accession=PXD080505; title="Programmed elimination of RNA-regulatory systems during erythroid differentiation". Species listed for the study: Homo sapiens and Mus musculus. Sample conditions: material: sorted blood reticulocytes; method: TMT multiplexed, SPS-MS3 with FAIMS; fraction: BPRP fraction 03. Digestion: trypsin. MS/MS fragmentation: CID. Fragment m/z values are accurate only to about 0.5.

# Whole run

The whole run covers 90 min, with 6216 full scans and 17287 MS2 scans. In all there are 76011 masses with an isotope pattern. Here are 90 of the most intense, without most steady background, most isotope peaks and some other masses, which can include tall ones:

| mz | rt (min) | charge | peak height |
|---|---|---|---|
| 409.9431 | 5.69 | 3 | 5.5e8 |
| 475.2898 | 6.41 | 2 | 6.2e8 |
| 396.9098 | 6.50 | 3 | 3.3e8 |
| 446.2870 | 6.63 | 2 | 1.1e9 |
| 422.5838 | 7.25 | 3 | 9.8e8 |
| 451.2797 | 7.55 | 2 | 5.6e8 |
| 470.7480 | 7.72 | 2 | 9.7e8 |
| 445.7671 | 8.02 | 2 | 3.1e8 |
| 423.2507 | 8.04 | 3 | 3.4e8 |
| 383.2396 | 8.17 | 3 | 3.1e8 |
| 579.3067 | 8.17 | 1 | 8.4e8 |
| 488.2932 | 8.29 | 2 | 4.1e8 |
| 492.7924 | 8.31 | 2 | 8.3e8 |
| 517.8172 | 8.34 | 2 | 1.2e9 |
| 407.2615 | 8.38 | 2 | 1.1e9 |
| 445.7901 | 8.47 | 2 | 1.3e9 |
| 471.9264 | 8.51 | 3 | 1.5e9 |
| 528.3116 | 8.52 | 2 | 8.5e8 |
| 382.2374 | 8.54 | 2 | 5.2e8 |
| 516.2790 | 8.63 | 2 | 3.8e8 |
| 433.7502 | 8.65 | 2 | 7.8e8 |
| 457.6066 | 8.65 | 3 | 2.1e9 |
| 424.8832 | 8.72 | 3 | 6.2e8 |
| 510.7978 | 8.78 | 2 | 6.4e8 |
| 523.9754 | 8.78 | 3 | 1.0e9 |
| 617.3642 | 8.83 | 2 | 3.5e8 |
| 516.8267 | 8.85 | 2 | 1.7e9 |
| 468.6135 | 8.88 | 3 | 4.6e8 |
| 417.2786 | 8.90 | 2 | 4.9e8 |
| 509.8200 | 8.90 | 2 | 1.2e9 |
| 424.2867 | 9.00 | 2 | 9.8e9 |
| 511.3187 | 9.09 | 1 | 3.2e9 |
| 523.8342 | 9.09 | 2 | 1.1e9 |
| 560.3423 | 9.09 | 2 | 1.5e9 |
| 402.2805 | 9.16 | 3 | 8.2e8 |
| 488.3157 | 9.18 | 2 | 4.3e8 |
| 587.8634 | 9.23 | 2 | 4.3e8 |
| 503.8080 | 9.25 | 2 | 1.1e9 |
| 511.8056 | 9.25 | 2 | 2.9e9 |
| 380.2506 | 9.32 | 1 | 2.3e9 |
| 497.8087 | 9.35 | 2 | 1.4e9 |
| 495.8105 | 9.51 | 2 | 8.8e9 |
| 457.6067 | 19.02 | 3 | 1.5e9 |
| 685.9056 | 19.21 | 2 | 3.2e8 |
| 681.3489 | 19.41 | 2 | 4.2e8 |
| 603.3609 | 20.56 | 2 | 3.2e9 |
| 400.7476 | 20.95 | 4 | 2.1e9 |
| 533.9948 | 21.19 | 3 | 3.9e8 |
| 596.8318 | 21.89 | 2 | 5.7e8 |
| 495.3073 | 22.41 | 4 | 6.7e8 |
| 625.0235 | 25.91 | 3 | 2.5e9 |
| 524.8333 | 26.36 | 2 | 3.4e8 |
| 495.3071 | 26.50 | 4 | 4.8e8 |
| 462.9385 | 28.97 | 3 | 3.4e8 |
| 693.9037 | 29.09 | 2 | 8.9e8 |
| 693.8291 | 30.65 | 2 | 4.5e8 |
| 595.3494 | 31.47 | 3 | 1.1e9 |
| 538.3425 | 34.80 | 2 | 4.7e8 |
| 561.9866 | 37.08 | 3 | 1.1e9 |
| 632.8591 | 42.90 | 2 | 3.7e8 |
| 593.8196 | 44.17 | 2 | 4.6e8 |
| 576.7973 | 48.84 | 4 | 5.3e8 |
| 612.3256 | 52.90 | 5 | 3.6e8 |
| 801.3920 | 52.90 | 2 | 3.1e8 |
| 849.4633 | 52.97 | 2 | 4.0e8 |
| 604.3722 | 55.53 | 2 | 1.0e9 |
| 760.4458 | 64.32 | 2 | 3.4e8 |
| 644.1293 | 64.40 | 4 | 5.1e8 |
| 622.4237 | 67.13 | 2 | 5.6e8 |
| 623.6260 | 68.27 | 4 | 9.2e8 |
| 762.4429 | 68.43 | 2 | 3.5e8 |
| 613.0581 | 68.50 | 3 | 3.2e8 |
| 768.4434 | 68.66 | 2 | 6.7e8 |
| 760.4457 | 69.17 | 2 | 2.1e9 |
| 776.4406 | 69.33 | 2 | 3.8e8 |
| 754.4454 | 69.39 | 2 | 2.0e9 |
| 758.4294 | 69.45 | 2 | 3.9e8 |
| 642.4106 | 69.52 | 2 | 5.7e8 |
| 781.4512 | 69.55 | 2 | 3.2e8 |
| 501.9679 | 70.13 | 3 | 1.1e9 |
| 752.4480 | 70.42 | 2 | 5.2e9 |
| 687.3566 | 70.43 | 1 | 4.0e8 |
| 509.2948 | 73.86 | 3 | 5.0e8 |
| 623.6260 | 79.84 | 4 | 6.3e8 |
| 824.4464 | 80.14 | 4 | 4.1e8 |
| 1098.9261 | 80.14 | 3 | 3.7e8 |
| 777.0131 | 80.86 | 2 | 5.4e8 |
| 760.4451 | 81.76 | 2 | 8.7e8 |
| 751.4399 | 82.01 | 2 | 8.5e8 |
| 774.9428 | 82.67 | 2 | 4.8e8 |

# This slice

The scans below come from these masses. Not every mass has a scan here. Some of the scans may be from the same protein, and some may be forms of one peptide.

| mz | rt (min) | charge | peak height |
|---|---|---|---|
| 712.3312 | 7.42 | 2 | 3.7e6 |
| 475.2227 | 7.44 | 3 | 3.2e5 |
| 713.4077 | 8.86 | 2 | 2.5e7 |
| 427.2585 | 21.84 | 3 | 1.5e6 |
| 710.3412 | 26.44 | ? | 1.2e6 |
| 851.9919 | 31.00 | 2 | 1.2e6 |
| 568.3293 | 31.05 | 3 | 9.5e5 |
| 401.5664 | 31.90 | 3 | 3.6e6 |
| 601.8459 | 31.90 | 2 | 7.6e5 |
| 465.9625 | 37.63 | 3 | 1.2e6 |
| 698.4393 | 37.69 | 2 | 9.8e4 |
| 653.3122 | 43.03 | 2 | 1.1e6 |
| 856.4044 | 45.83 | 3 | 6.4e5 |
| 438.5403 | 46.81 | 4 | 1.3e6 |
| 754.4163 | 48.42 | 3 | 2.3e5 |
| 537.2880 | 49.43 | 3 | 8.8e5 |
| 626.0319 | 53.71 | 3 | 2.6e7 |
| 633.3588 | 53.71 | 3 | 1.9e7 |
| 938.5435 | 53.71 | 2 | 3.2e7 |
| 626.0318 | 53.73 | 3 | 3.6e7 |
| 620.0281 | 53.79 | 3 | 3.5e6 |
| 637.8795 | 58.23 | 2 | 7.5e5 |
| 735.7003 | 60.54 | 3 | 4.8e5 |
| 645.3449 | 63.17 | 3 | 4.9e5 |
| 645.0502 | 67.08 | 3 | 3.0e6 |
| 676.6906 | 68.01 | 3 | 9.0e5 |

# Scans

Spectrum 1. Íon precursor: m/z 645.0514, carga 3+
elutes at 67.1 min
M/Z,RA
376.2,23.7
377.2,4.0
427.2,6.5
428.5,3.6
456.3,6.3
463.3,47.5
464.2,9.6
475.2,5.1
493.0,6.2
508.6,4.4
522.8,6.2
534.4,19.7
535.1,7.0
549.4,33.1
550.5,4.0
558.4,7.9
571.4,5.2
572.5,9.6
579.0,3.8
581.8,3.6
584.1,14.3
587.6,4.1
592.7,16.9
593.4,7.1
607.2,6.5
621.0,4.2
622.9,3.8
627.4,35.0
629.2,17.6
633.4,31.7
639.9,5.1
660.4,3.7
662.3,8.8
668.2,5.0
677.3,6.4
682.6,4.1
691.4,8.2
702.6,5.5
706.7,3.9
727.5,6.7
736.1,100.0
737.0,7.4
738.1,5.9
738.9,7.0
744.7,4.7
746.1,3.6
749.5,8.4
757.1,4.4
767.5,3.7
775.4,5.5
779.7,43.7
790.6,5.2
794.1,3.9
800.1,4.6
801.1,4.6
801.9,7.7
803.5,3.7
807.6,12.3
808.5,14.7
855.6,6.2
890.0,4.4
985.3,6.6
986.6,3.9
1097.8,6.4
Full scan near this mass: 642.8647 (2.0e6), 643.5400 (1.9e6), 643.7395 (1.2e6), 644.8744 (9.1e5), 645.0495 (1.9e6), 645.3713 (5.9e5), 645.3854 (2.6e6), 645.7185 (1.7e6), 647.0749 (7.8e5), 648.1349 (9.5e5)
Peptide call: [+229.1629]-LVSQVVELSSQASK[+229.1629] (firm, 99%)
Protein: HAUS augmin-like complex subunit 8 (Haus8, Q99L00)
Peak assignments: {"b12++": 736.1, "y2": 463.3, "b13++": 779.7, "b10-H2O++": 627.4, "b8++": 549.4, "y1": 376.2, "y3": 534.4, "b9++": 592.7, "b9-H2O++": 584.1, "y2 isotope": 464.2, "y4": 662.3, "y5": 749.5, "b11-H2O++": 691.4, "b8": 1097.8, "b6": 855.6, "y1 isotope": 377.2}

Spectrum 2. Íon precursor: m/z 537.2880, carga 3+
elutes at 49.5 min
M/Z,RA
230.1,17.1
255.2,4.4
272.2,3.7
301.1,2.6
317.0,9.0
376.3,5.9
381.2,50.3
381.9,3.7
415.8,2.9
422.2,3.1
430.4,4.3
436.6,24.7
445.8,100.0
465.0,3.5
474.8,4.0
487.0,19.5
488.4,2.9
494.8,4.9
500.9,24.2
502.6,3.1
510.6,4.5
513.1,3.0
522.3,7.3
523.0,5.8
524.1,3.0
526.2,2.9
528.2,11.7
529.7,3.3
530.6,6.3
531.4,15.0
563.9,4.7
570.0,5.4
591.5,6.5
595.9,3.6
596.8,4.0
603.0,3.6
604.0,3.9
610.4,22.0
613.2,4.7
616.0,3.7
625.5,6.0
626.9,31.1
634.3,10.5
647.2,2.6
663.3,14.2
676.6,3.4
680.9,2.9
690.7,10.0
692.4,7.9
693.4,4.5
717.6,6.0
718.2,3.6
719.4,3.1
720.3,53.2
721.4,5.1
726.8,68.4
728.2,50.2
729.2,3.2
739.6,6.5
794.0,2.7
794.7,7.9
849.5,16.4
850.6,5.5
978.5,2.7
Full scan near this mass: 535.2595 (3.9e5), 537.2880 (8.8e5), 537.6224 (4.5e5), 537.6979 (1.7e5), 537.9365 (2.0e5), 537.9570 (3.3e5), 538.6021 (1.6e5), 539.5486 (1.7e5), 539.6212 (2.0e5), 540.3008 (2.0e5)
Peptide call: no reliable match

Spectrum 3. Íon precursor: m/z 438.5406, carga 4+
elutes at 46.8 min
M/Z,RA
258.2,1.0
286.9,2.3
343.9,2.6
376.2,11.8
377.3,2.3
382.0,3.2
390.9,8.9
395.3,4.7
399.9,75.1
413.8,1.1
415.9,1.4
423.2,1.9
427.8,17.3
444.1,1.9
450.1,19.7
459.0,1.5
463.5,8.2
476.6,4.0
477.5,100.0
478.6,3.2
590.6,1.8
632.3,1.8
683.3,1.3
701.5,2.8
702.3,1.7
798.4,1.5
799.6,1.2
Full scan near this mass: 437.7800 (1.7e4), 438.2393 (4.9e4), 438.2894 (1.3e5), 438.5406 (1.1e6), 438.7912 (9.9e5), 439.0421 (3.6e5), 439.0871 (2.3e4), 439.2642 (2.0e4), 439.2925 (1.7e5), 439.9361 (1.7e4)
Peptide call: [+229.1629]-K[+229.1629]VPAVPET[-18.0106]LK[+229.1629] (fair, 65%) / [+229.1629]-K[+229.1629]VPAVPE[-18.0106]TLK[+229.1629] (speculative, 20%)
Protein: Large ribosomal subunit protein uL30 (Rpl7, P14148)
Peak assignments for the leading candidate: {"b5++": 477.5, "y5++": 399.9, "b4++": 427.8, "y1": 376.2, "y5-H2O++": 390.9, "y4": 701.5, "b2++": 343.9, "y3++": 286.9, "y1 isotope": 377.3}

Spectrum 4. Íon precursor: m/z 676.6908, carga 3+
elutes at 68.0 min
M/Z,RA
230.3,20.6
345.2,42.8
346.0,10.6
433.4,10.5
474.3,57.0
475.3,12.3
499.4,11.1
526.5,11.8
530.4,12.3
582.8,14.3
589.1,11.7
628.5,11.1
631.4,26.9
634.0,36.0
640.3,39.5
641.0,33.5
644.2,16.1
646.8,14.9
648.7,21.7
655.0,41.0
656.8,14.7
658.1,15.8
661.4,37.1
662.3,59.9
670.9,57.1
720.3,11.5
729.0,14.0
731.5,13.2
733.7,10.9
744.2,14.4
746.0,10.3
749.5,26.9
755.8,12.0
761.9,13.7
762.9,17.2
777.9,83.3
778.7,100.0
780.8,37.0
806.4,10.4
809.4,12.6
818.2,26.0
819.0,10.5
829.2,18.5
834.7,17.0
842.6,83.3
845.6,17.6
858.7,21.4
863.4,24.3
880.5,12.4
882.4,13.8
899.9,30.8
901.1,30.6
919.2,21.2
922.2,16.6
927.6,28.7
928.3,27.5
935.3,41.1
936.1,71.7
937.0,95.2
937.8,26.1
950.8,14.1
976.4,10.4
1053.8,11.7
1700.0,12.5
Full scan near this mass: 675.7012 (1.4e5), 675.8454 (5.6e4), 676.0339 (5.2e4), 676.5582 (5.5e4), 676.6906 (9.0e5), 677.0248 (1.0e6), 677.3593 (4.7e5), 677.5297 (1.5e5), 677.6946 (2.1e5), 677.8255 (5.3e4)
Peptide call: not identified

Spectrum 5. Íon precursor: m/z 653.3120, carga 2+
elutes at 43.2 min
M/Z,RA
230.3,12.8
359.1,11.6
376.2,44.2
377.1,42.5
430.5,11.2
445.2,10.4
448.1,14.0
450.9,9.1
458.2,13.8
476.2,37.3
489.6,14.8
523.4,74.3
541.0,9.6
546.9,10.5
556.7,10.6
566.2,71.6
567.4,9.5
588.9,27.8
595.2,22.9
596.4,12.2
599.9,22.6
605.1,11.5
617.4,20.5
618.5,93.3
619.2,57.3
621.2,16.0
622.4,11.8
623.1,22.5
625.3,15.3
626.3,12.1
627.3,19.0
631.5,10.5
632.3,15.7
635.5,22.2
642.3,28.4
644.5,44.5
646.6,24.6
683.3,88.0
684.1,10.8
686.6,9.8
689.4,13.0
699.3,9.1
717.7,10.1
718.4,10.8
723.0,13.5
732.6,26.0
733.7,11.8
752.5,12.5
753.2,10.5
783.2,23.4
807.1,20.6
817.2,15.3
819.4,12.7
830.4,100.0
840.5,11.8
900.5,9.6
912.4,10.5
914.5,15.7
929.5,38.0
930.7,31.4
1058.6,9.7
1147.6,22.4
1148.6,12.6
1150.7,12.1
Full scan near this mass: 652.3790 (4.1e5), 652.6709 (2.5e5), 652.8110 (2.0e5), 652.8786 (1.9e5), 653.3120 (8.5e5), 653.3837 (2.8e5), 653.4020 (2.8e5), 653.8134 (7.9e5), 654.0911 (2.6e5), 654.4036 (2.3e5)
Peptide call: C[+57.0215]SEVFC[+57.0215]FK[+229.1629] (firm, 99%)
Protein: E3 ubiquitin-protein ligase ARIH2 (Arih2, Q9Z1K6)
Peak assignments: {"y4": 830.4, "y3": 683.3, "y2": 523.4, "parent-H2O++": 644.5, "y1": 376.2, "y5": 929.5, "b4": 476.2, "b6": 783.2, "a5": 595.2, "b5": 623.1, "a4": 448.1, "b4-H2O": 458.2, "b3-H2O or y1-NH3": 359.1, "y3 isotope": 684.1, "b7-H2O or y5-NH3": 912.4, "y6": 1058.6}

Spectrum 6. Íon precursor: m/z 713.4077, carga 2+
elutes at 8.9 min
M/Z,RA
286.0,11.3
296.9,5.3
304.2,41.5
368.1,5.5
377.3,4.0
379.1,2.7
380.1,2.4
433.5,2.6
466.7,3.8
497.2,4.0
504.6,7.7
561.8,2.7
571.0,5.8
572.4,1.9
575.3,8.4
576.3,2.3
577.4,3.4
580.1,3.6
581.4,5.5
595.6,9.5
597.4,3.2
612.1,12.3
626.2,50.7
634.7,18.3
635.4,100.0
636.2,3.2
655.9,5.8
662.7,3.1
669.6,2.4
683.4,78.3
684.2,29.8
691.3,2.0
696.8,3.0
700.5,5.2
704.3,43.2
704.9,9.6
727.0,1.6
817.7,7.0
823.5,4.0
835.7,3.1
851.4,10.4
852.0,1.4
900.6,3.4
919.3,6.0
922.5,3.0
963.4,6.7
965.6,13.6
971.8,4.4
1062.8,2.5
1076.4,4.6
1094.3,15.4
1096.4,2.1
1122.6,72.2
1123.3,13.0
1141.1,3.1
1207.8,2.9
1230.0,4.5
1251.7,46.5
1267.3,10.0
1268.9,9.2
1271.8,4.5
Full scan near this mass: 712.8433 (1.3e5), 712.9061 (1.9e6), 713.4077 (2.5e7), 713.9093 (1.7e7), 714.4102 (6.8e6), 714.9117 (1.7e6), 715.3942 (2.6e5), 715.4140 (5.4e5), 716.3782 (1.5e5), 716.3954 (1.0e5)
Peptide call: [+229.1629]-K[+229.1629]LEAAEER, carrying a sodium ion in place of a proton (+21.982 Da) at an undetermined site (good, 90%)
Protein: Stathmin (Stmn1, P54227) (or a close relative)
Peak assignments: {"b2-NH3": 683.4, "b6": 1122.6, "b7++": 626.2, "b7": 1251.7, "parent-H2O++": 704.3, "y2": 304.2, "b2-NH3 isotope": 684.2, "a5": 965.6, "y2-H2O": 286.0, "b3": 851.4, "y5": 575.3, "b2": 700.5, "a3": 823.5, "b4": 922.5, "y5 isotope": 576.3}

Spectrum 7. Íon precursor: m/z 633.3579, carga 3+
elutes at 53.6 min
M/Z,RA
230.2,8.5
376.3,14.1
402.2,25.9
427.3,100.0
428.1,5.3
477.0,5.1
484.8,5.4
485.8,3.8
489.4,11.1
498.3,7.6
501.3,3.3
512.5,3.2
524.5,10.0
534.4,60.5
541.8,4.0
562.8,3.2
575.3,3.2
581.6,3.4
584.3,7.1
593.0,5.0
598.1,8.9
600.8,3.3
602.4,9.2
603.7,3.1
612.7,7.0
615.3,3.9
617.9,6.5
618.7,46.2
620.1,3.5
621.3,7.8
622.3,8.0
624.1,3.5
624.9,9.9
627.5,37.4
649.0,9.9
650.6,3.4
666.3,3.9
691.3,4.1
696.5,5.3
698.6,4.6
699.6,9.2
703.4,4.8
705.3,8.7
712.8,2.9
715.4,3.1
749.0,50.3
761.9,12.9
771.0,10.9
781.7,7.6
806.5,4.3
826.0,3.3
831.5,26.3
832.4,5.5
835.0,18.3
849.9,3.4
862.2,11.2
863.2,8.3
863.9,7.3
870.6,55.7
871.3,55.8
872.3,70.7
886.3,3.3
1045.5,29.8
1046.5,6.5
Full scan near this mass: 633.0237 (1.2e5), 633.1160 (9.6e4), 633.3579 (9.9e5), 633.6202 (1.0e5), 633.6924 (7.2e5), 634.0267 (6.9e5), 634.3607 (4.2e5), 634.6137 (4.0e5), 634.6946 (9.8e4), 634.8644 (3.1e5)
Peptide call: [+229.1629]-GDVTITNDGATILK[+229.1629] + a sodium ion in place of a proton (+21.982 Da) (site open) (good, 90%)
Protein: T-complex protein 1 subunit alpha (Tcp1, P11983) (or a close relative)
Peak assignments: {"b8++": 534.4, "y12++": 749.0, "parent-H2O+++": 627.5, "y6": 831.5, "b2": 402.2, "y1": 376.3, "b13++": 761.9, "y2": 489.4, "b11++ or y10++": 649.0, "y3": 602.4, "y11++": 699.6, "b10++": 598.1, "b12++": 705.3, "y6 isotope": 832.4, "y7++": 484.8, "y4": 703.4, "y13++": 806.5, "y8++": 541.8, "b3": 501.3, "b9++": 562.8, "b5": 715.4}

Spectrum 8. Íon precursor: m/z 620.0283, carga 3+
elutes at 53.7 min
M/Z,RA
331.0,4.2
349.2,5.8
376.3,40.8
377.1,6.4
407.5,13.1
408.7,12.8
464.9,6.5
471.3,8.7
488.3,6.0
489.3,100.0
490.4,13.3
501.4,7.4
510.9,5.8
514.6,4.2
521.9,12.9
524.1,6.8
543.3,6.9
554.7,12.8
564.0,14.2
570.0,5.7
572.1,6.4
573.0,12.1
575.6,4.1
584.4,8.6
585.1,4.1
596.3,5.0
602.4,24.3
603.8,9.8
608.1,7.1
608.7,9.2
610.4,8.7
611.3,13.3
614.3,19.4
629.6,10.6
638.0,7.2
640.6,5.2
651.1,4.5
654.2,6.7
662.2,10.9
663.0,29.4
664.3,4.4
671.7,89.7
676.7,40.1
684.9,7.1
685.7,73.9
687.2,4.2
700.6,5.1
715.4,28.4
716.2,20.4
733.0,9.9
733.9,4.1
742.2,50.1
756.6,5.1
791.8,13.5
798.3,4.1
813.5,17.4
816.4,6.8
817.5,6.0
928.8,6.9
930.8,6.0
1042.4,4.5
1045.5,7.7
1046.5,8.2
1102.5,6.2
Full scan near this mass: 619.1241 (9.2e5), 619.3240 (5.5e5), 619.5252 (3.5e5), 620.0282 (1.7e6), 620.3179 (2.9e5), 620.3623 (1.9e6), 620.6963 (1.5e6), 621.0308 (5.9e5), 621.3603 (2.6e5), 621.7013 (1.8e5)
Relative to scan 7, this peptide measures about 39.99 Da lighter. The peaks in common include that scan's b3, b5, y1, y2 and y3. Moved by the same mass, divided by the ion's charge: that scan's b13++ to 742.2, y7++ to 464.9, y8++ to 521.9.
Peptide call: [+229.1629]-GDVTITNDGAT[-18.0106]ILK[+229.1629] (fair, 75%) / anything else (speculative, 25%)
Protein: T-complex protein 1 subunit alpha (Tcp1, P11983) (or a close relative), if the peptide is right
Peak assignments: {"y2": 489.3, "b12++ or y4": 685.7, "b13++": 742.2, "y1": 376.3, "b5": 715.4, "y3": 602.4, "parent-H2O+++": 614.3, "y6": 813.5, "y2 isotope": 490.4, "y6++": 407.5, "y8++": 521.9, "b6++": 408.7, "b13-H2O++": 733.0, "y2-H2O": 471.3, "y3-H2O or b4-H2O": 584.4, "b8": 1045.5, "b3": 501.4, "b6": 816.4, "y7++": 464.9, "y1 isotope": 377.1, "b9": 1102.5, "y5": 756.6}

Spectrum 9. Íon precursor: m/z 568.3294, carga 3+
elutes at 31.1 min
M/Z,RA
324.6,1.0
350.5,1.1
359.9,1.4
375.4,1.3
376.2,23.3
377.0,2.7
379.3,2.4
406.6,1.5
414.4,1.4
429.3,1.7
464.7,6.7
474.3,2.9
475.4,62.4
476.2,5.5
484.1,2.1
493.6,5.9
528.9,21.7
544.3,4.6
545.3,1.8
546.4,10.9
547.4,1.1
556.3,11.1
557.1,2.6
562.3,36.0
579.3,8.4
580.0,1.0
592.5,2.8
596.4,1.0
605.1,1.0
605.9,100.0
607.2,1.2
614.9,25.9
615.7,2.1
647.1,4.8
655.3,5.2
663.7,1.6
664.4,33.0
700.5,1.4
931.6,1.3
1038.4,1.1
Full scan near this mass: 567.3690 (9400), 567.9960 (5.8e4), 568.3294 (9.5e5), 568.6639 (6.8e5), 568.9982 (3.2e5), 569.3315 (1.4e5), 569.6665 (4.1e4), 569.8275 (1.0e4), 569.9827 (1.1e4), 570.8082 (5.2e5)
Peptide call: [+229.1629]-SNLPTDAGATAVK[+229.1629] (firm, 99%)
Protein: Phosphatidylinositol 3,4,5-trisphosphate-dependent Rac exchanger 1 protein (Prex1, Q69ZK0)
Peak assignments: {"b11-H2O++": 605.9, "y2": 475.4, "parent-H2O+++": 562.3, "b12++": 664.4, "b11++": 614.9, "y1": 376.2, "b9++": 528.9, "y3": 546.4, "b10++": 579.3, "b7++": 464.7, "y2 isotope": 476.2, "b12-H2O++": 655.3, "b3": 544.3, "y6-H2O++": 379.3, "b3 isotope": 545.3, "y3 isotope": 547.4}

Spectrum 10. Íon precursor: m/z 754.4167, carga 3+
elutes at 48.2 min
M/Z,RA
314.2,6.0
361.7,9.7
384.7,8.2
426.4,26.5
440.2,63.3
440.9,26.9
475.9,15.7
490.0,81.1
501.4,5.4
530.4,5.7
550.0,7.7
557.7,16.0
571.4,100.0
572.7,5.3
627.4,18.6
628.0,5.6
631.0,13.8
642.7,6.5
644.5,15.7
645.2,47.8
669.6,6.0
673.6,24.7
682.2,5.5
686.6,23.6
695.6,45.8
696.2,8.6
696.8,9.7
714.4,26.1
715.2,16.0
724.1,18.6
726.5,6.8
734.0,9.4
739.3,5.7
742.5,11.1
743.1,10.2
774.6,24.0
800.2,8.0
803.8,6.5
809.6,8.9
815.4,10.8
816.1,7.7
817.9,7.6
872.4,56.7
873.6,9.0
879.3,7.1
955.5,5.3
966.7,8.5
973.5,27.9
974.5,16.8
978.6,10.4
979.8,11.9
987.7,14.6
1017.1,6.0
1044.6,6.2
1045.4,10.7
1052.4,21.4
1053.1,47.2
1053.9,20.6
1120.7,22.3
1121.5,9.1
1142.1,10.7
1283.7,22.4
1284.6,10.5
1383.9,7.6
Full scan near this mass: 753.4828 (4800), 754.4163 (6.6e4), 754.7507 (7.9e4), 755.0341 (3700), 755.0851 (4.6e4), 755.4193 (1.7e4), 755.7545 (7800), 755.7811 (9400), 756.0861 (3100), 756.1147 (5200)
Peptide call: [+229.1629]-K[+229.1629]YEVYFTGTSPQNLR (firm, 99%)
Protein: Fibrocystin-L (Pkhd1l1, Q80ZA4)
Peak assignments: {"b5++": 571.4, "b4++": 490.0, "b3++": 440.2, "y8": 872.4, "b6++": 645.2, "b7++": 695.6, "y9": 973.5, "y6": 714.4, "b9++": 774.6, "b7-H2O++": 686.6, "y11": 1283.7, "y10": 1120.7, "y5": 627.4, "b8++": 724.1, "y9 isotope": 974.5, "b13++": 987.7, "y7": 815.4, "y11 isotope": 1284.6, "b4": 978.6, "y10 isotope": 1121.5, "b10++": 817.9, "y5++": 314.2, "y4": 530.4, "y9-H2O": 955.5}

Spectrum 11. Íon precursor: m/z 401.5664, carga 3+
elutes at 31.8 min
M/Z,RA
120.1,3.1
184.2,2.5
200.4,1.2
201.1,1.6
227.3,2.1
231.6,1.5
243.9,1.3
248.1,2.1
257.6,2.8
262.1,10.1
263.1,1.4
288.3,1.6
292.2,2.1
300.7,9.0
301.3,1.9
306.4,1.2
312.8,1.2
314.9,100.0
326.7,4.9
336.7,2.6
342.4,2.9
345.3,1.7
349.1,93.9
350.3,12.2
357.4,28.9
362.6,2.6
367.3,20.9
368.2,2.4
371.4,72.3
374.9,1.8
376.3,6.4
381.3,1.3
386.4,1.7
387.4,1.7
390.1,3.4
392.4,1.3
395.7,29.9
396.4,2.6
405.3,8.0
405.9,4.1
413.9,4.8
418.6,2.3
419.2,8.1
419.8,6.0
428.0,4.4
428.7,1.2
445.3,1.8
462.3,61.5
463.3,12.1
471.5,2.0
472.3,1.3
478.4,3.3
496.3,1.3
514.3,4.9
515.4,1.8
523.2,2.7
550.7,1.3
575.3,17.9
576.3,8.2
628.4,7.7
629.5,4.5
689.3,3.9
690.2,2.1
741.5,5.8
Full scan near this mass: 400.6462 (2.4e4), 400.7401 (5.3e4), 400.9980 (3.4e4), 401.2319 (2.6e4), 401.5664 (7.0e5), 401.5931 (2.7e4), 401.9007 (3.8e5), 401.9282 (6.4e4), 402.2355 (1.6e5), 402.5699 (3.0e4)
Peptide call: [+229.1629]-HFNLLSSR (firm, 99%)
Protein: Protein HTATIP2 (Htatip2, Q9Z2G9)
Peak assignments: {"b3++": 314.9, "y3": 349.1, "b4++": 371.4, "y4": 462.3, "parent-H2O+++": 395.7, "b1": 367.3, "y5": 575.3, "y3 isotope": 350.3, "y4 isotope": 463.3, "y2": 262.1, "y5 isotope": 576.3, "b3": 628.4, "b4": 741.5, "b2": 514.3, "b5++": 428.0, "y6": 689.3, "imm. F": 120.1, "b1 isotope": 368.2, "y6 isotope": 690.2, "b2 isotope": 515.4}

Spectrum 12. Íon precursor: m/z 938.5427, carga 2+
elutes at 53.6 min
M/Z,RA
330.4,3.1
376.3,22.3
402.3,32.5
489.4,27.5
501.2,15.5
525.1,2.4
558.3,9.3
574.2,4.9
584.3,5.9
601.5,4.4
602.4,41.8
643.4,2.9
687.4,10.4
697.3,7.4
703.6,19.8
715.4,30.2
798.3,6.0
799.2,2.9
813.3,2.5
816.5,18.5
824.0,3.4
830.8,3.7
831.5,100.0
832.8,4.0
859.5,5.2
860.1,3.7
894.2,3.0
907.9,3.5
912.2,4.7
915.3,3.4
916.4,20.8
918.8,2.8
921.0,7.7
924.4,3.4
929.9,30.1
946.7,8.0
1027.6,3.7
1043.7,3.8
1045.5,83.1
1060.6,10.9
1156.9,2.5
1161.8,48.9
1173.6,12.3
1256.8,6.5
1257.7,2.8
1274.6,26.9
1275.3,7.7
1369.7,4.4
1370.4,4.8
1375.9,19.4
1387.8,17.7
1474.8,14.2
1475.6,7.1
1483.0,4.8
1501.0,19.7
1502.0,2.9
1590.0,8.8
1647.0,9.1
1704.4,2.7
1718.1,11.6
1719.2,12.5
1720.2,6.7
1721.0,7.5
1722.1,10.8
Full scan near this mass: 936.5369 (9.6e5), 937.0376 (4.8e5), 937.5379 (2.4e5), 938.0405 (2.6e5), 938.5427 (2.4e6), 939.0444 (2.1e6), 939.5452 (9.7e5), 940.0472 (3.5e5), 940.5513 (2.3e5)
Compared with scan 7, this peptide measures about 21.98 Da lighter. Recurring here: that scan's b2, b3, b5, y1, y2, y4 and y6.
Peptide call: [+229.1629]-GDVTITNDGATILK[+229.1629] (firm, 99%)
Protein: T-complex protein 1 subunit alpha (Tcp1, P11983) (or a close relative)
Peak assignments: {"y6": 831.5, "b8": 1045.5, "y9": 1161.8, "y3 or b4": 602.4, "b2": 402.3, "b5": 715.4, "parent-H2O++": 929.9, "y2": 489.4, "b11 or y10": 1274.6, "y1": 376.3, "y4": 703.6, "b13": 1501.0, "y11": 1375.9, "b6": 816.5, "b12": 1387.8, "b3": 501.2, "y12": 1474.8, "b10": 1173.6, "y8": 1060.6, "a5": 687.4, "y13": 1590.0, "y7": 946.7, "b5-H2O": 697.3, "b6-H2O": 798.3, "b4-H2O": 584.3, "a4": 574.2, "b12-H2O": 1369.7, "y8-NH3": 1043.7, "b8-H2O": 1027.6, "b6-H2O isotope": 799.2, "b13 isotope": 1502.0}

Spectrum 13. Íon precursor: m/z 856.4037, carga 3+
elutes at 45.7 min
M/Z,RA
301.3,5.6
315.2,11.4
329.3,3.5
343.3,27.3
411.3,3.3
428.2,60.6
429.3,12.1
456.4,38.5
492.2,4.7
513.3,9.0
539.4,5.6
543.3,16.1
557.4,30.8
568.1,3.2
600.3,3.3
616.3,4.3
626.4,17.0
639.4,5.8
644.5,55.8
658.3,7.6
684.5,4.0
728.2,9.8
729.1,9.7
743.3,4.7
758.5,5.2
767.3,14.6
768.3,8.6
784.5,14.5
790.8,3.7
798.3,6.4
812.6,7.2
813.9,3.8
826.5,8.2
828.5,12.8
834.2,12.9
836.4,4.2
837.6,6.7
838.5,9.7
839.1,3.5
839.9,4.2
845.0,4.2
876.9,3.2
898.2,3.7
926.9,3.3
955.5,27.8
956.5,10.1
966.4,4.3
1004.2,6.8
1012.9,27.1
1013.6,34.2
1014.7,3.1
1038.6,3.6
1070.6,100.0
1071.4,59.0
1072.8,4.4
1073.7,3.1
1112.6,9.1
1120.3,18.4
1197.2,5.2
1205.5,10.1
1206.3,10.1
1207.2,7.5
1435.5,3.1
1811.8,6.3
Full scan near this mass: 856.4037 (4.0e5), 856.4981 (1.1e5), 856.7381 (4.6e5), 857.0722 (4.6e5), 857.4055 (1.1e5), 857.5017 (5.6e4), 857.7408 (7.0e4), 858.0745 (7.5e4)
Peptide call: no reliable match

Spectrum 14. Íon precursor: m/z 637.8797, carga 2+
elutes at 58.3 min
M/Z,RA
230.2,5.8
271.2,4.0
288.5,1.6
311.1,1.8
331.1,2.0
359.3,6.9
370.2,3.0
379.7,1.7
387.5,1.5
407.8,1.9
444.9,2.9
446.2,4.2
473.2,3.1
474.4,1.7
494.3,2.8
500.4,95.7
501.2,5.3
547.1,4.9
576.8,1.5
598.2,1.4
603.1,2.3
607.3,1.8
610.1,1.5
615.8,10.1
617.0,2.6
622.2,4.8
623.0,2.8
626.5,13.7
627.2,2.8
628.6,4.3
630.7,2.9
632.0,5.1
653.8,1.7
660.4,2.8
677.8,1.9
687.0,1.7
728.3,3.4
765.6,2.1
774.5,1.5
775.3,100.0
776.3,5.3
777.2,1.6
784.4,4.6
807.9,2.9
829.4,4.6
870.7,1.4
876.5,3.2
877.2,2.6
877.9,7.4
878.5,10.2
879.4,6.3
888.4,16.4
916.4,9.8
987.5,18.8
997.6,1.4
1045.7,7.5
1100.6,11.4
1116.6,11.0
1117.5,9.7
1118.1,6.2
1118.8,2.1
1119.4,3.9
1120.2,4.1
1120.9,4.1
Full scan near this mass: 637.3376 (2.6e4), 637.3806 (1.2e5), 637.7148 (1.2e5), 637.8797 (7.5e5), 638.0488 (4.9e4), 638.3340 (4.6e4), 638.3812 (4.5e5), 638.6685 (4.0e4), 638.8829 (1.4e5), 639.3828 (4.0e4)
Peptide call: [+229.1629]-ESTLDLVLR (firm, 99%)
Protein: a variant or close relative of Ubiquitin-ribosomal protein eS31 fusion protein (Rps27a, P62983)
Peak assignments: {"b5": 775.3, "y4": 500.4, "b7": 987.5, "b6": 888.4, "b8": 1100.6, "y8": 916.4, "b1": 359.3, "b5 isotope": 776.3, "b3": 547.1, "y7": 829.4, "b2": 446.2, "y2-NH3": 271.2, "y6": 728.3, "y3-NH3": 370.2, "b4": 660.4}

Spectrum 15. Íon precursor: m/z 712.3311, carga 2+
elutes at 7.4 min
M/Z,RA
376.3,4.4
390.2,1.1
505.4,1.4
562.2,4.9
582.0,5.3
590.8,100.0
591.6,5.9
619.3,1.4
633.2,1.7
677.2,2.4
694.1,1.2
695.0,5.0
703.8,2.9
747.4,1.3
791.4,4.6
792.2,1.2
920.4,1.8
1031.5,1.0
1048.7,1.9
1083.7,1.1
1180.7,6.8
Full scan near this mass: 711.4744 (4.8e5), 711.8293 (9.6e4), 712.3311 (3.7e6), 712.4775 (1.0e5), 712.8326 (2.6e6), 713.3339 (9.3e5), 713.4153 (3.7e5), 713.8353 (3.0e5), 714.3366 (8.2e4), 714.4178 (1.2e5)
Peptide call: NEPYENDGEK[+229.1629] (firm, 99%)
Protein: Phosphatidylinositol transfer protein beta isoform (Pitpnb, P53811)
Peak assignments: {"y8++": 590.8, "y8": 1180.7, "y8-H2O++": 582.0, "y3": 562.2, "y5": 791.4, "y1": 376.3, "y4": 677.2, "b5": 633.2, "y5 isotope": 792.2}

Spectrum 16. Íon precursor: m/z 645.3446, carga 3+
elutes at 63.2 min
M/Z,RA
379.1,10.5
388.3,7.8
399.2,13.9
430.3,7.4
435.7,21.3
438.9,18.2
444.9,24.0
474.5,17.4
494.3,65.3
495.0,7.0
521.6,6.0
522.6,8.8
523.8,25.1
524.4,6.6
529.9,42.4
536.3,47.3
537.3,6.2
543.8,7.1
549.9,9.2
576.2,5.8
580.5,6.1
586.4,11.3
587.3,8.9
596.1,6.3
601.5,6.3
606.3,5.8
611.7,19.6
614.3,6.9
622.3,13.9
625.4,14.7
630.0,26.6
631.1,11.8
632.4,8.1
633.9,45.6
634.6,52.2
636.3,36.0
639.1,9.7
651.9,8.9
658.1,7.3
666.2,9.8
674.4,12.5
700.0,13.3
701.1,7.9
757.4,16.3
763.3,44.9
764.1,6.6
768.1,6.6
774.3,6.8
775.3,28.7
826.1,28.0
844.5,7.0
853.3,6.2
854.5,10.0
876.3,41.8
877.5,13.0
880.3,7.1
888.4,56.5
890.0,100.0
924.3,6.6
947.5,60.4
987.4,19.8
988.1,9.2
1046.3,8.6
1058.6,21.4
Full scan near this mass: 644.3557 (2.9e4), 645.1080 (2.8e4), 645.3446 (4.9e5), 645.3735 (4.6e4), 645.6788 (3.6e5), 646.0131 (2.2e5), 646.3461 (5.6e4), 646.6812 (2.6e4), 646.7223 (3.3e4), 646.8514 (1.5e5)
Peptide call: [+229.1629]-DITDTLVAINIHDGAH (firm, 99%)
Protein: Lysosomal Pro-X carboxypeptidase (Prcp, Q7TMR0)
Peak assignments: {"b15++": 890.0, "b7++": 494.3, "y9": 947.5, "b6": 888.4, "b10-H2O++": 634.6, "y5": 536.3, "y7": 763.3, "b8++": 529.9, "y8": 876.3, "b5": 775.3, "b13++": 826.1, "y10++": 523.8, "b8": 1058.6, "b7": 987.4, "y8++": 438.9, "y9++": 474.5, "b5-H2O": 757.4, "y4": 399.2, "b11++": 700.0, "b4": 674.4, "b9++": 586.4, "b14++": 854.5, "y7 isotope": 764.1, "y5 isotope": 537.3, "y11++": 580.5}

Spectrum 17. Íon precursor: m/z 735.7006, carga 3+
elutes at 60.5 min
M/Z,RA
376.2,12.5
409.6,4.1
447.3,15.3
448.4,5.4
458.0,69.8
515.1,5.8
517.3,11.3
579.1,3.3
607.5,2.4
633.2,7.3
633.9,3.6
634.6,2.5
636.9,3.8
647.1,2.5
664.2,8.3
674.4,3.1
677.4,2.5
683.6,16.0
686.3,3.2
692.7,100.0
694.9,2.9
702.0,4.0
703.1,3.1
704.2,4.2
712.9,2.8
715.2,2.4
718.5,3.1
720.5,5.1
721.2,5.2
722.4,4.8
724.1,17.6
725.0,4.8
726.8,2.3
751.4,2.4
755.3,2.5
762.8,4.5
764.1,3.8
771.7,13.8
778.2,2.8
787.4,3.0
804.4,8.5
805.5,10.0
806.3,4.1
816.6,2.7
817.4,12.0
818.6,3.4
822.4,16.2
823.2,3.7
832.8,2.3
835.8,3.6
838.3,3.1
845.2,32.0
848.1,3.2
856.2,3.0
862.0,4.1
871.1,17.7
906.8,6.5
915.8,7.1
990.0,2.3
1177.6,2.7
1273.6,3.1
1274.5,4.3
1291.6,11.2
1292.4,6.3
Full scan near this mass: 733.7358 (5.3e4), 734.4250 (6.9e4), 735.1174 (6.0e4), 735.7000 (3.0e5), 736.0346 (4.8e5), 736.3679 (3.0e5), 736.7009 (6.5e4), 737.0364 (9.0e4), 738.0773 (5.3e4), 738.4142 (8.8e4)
Peptide call: MASNIFGTPEENPPSWAK[+229.1629] (firm, 99%)
Protein: Jupiter microtubule associated homolog 1 (Jpt1, P97825)
Peak assignments: {"y10++": 692.7, "y6++": 458.0, "y13++": 845.2, "b16-H2O++": 871.1, "b8": 822.4, "y10-H2O++ or y10-NH3++": 683.6, "y2": 447.3, "y12++": 771.7, "y1": 376.2, "y5": 817.4, "b5": 517.3, "b12": 1291.6, "b8-NH3": 805.5, "b8-H2O": 804.4, "b6": 664.2, "y3": 633.2, "b12 isotope": 1292.4, "y2 isotope": 448.4, "b7": 721.2, "y4": 720.5, "b7-NH3": 704.2, "b8-NH3 isotope": 806.3, "b8 isotope": 823.2, "y5 isotope": 818.6, "b13++": 694.9, "b11": 1177.6}

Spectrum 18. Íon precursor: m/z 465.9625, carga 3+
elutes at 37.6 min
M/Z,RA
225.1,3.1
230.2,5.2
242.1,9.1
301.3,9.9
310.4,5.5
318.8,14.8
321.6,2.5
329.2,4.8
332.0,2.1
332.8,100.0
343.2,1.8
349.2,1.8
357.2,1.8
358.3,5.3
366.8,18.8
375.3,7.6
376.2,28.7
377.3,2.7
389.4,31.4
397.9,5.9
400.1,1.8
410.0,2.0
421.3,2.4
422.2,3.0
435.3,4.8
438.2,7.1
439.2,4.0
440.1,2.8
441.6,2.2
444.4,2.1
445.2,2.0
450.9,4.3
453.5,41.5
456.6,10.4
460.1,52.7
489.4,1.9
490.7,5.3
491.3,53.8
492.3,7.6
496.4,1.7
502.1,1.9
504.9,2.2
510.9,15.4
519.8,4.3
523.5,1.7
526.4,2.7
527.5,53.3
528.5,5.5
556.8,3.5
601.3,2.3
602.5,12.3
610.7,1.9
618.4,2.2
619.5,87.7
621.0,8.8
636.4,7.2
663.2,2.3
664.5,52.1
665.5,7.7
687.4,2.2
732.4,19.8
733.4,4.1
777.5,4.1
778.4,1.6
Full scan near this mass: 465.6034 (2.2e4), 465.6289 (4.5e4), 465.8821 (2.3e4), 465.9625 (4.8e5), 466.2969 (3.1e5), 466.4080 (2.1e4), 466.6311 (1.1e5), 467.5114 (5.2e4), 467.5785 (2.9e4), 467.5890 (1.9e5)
Peptide call: [+229.1629]-LFSSLRSK[+229.1629] (good, 90%)
Protein: ATP-binding cassette sub-family C member 4 (Abcc4, E9Q236)
Peak assignments: {"b4++": 332.8, "y3": 619.5, "y7++": 527.5, "parent-H2O+++": 460.1, "b4": 664.5, "y6++": 453.5, "b5++": 389.4, "y1": 376.2, "y4": 732.4, "y4++": 366.8, "b7++": 510.9, "y3-NH3": 602.5, "b4 isotope": 665.5, "y4 isotope": 733.4, "b5": 777.5, "y1 isotope": 377.3, "b5 isotope": 778.4}

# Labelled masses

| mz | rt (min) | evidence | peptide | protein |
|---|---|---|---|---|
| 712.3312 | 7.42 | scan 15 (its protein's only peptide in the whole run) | NEPYENDGEK[+229.1629] | Pitpnb (rests on one peptide) |
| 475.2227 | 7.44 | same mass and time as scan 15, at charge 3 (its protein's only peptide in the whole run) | NEPYENDGEK[+229.1629] | Pitpnb (rests on one peptide) |
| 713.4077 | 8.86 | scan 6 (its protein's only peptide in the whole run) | [+229.1629]-K[+229.1629]LEAAEER with a sodium ion in place of a proton (+21.982 Da) (unlocalised) | Stmn1 (or a close relative) (rests on one peptide) |
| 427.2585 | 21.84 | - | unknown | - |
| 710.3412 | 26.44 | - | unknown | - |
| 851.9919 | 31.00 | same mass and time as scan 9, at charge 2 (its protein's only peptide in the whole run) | [+229.1629]-SNLPTDAGATAVK[+229.1629] | Prex1 (rests on one peptide) |
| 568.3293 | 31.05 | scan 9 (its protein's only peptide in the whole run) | [+229.1629]-SNLPTDAGATAVK[+229.1629] | Prex1 (rests on one peptide) |
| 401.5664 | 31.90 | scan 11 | [+229.1629]-HFNLLSSR | Htatip2 |
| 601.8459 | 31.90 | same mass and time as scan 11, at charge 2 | [+229.1629]-HFNLLSSR | Htatip2 |
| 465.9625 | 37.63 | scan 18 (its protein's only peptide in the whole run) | [+229.1629]-LFSSLRSK[+229.1629] | Abcc4 (rests on one peptide) |
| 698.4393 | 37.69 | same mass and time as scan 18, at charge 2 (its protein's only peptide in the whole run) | [+229.1629]-LFSSLRSK[+229.1629] | Abcc4 (rests on one peptide) |
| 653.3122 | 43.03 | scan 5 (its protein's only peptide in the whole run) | C[+57.0215]SEVFC[+57.0215]FK[+229.1629] | Arih2 (rests on one peptide) |
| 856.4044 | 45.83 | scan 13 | unknown | - |
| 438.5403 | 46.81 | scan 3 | [+229.1629]-K[+229.1629]VPAVPET[-18.0106]LK[+229.1629] (site uncertain) | Rpl7 |
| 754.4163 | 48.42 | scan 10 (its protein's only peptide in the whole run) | [+229.1629]-K[+229.1629]YEVYFTGTSPQNLR | Pkhd1l1 (rests on one peptide) |
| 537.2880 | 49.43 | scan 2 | unknown | - |
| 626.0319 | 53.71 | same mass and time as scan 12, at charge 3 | [+229.1629]-GDVTITNDGATILK[+229.1629] | Tcp1 (or a close relative) |
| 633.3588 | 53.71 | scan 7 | [+229.1629]-GDVTITNDGATILK[+229.1629] and a sodium ion in place of a proton (+21.982 Da), position not fixed by the fragments | Tcp1 (or a close relative) |
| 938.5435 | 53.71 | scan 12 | [+229.1629]-GDVTITNDGATILK[+229.1629] | Tcp1 (or a close relative) |
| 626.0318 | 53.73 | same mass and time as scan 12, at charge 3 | [+229.1629]-GDVTITNDGATILK[+229.1629] | Tcp1 (or a close relative) |
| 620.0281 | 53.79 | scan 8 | [+229.1629]-GDVTITNDGAT[-18.0106]ILK[+229.1629] (uncertain) | Tcp1 (or a close relative), if the peptide is right |
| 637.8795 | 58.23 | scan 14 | [+229.1629]-ESTLDLVLR | a variant or close relative of Rps27a |
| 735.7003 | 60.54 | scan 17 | MASNIFGTPEENPPSWAK[+229.1629] | Jpt1 |
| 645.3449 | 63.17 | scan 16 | [+229.1629]-DITDTLVAINIHDGAH | Prcp |
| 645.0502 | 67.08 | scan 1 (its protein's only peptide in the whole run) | [+229.1629]-LVSQVVELSSQASK[+229.1629] | Haus8 (rests on one peptide) |
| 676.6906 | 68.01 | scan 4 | unknown | - |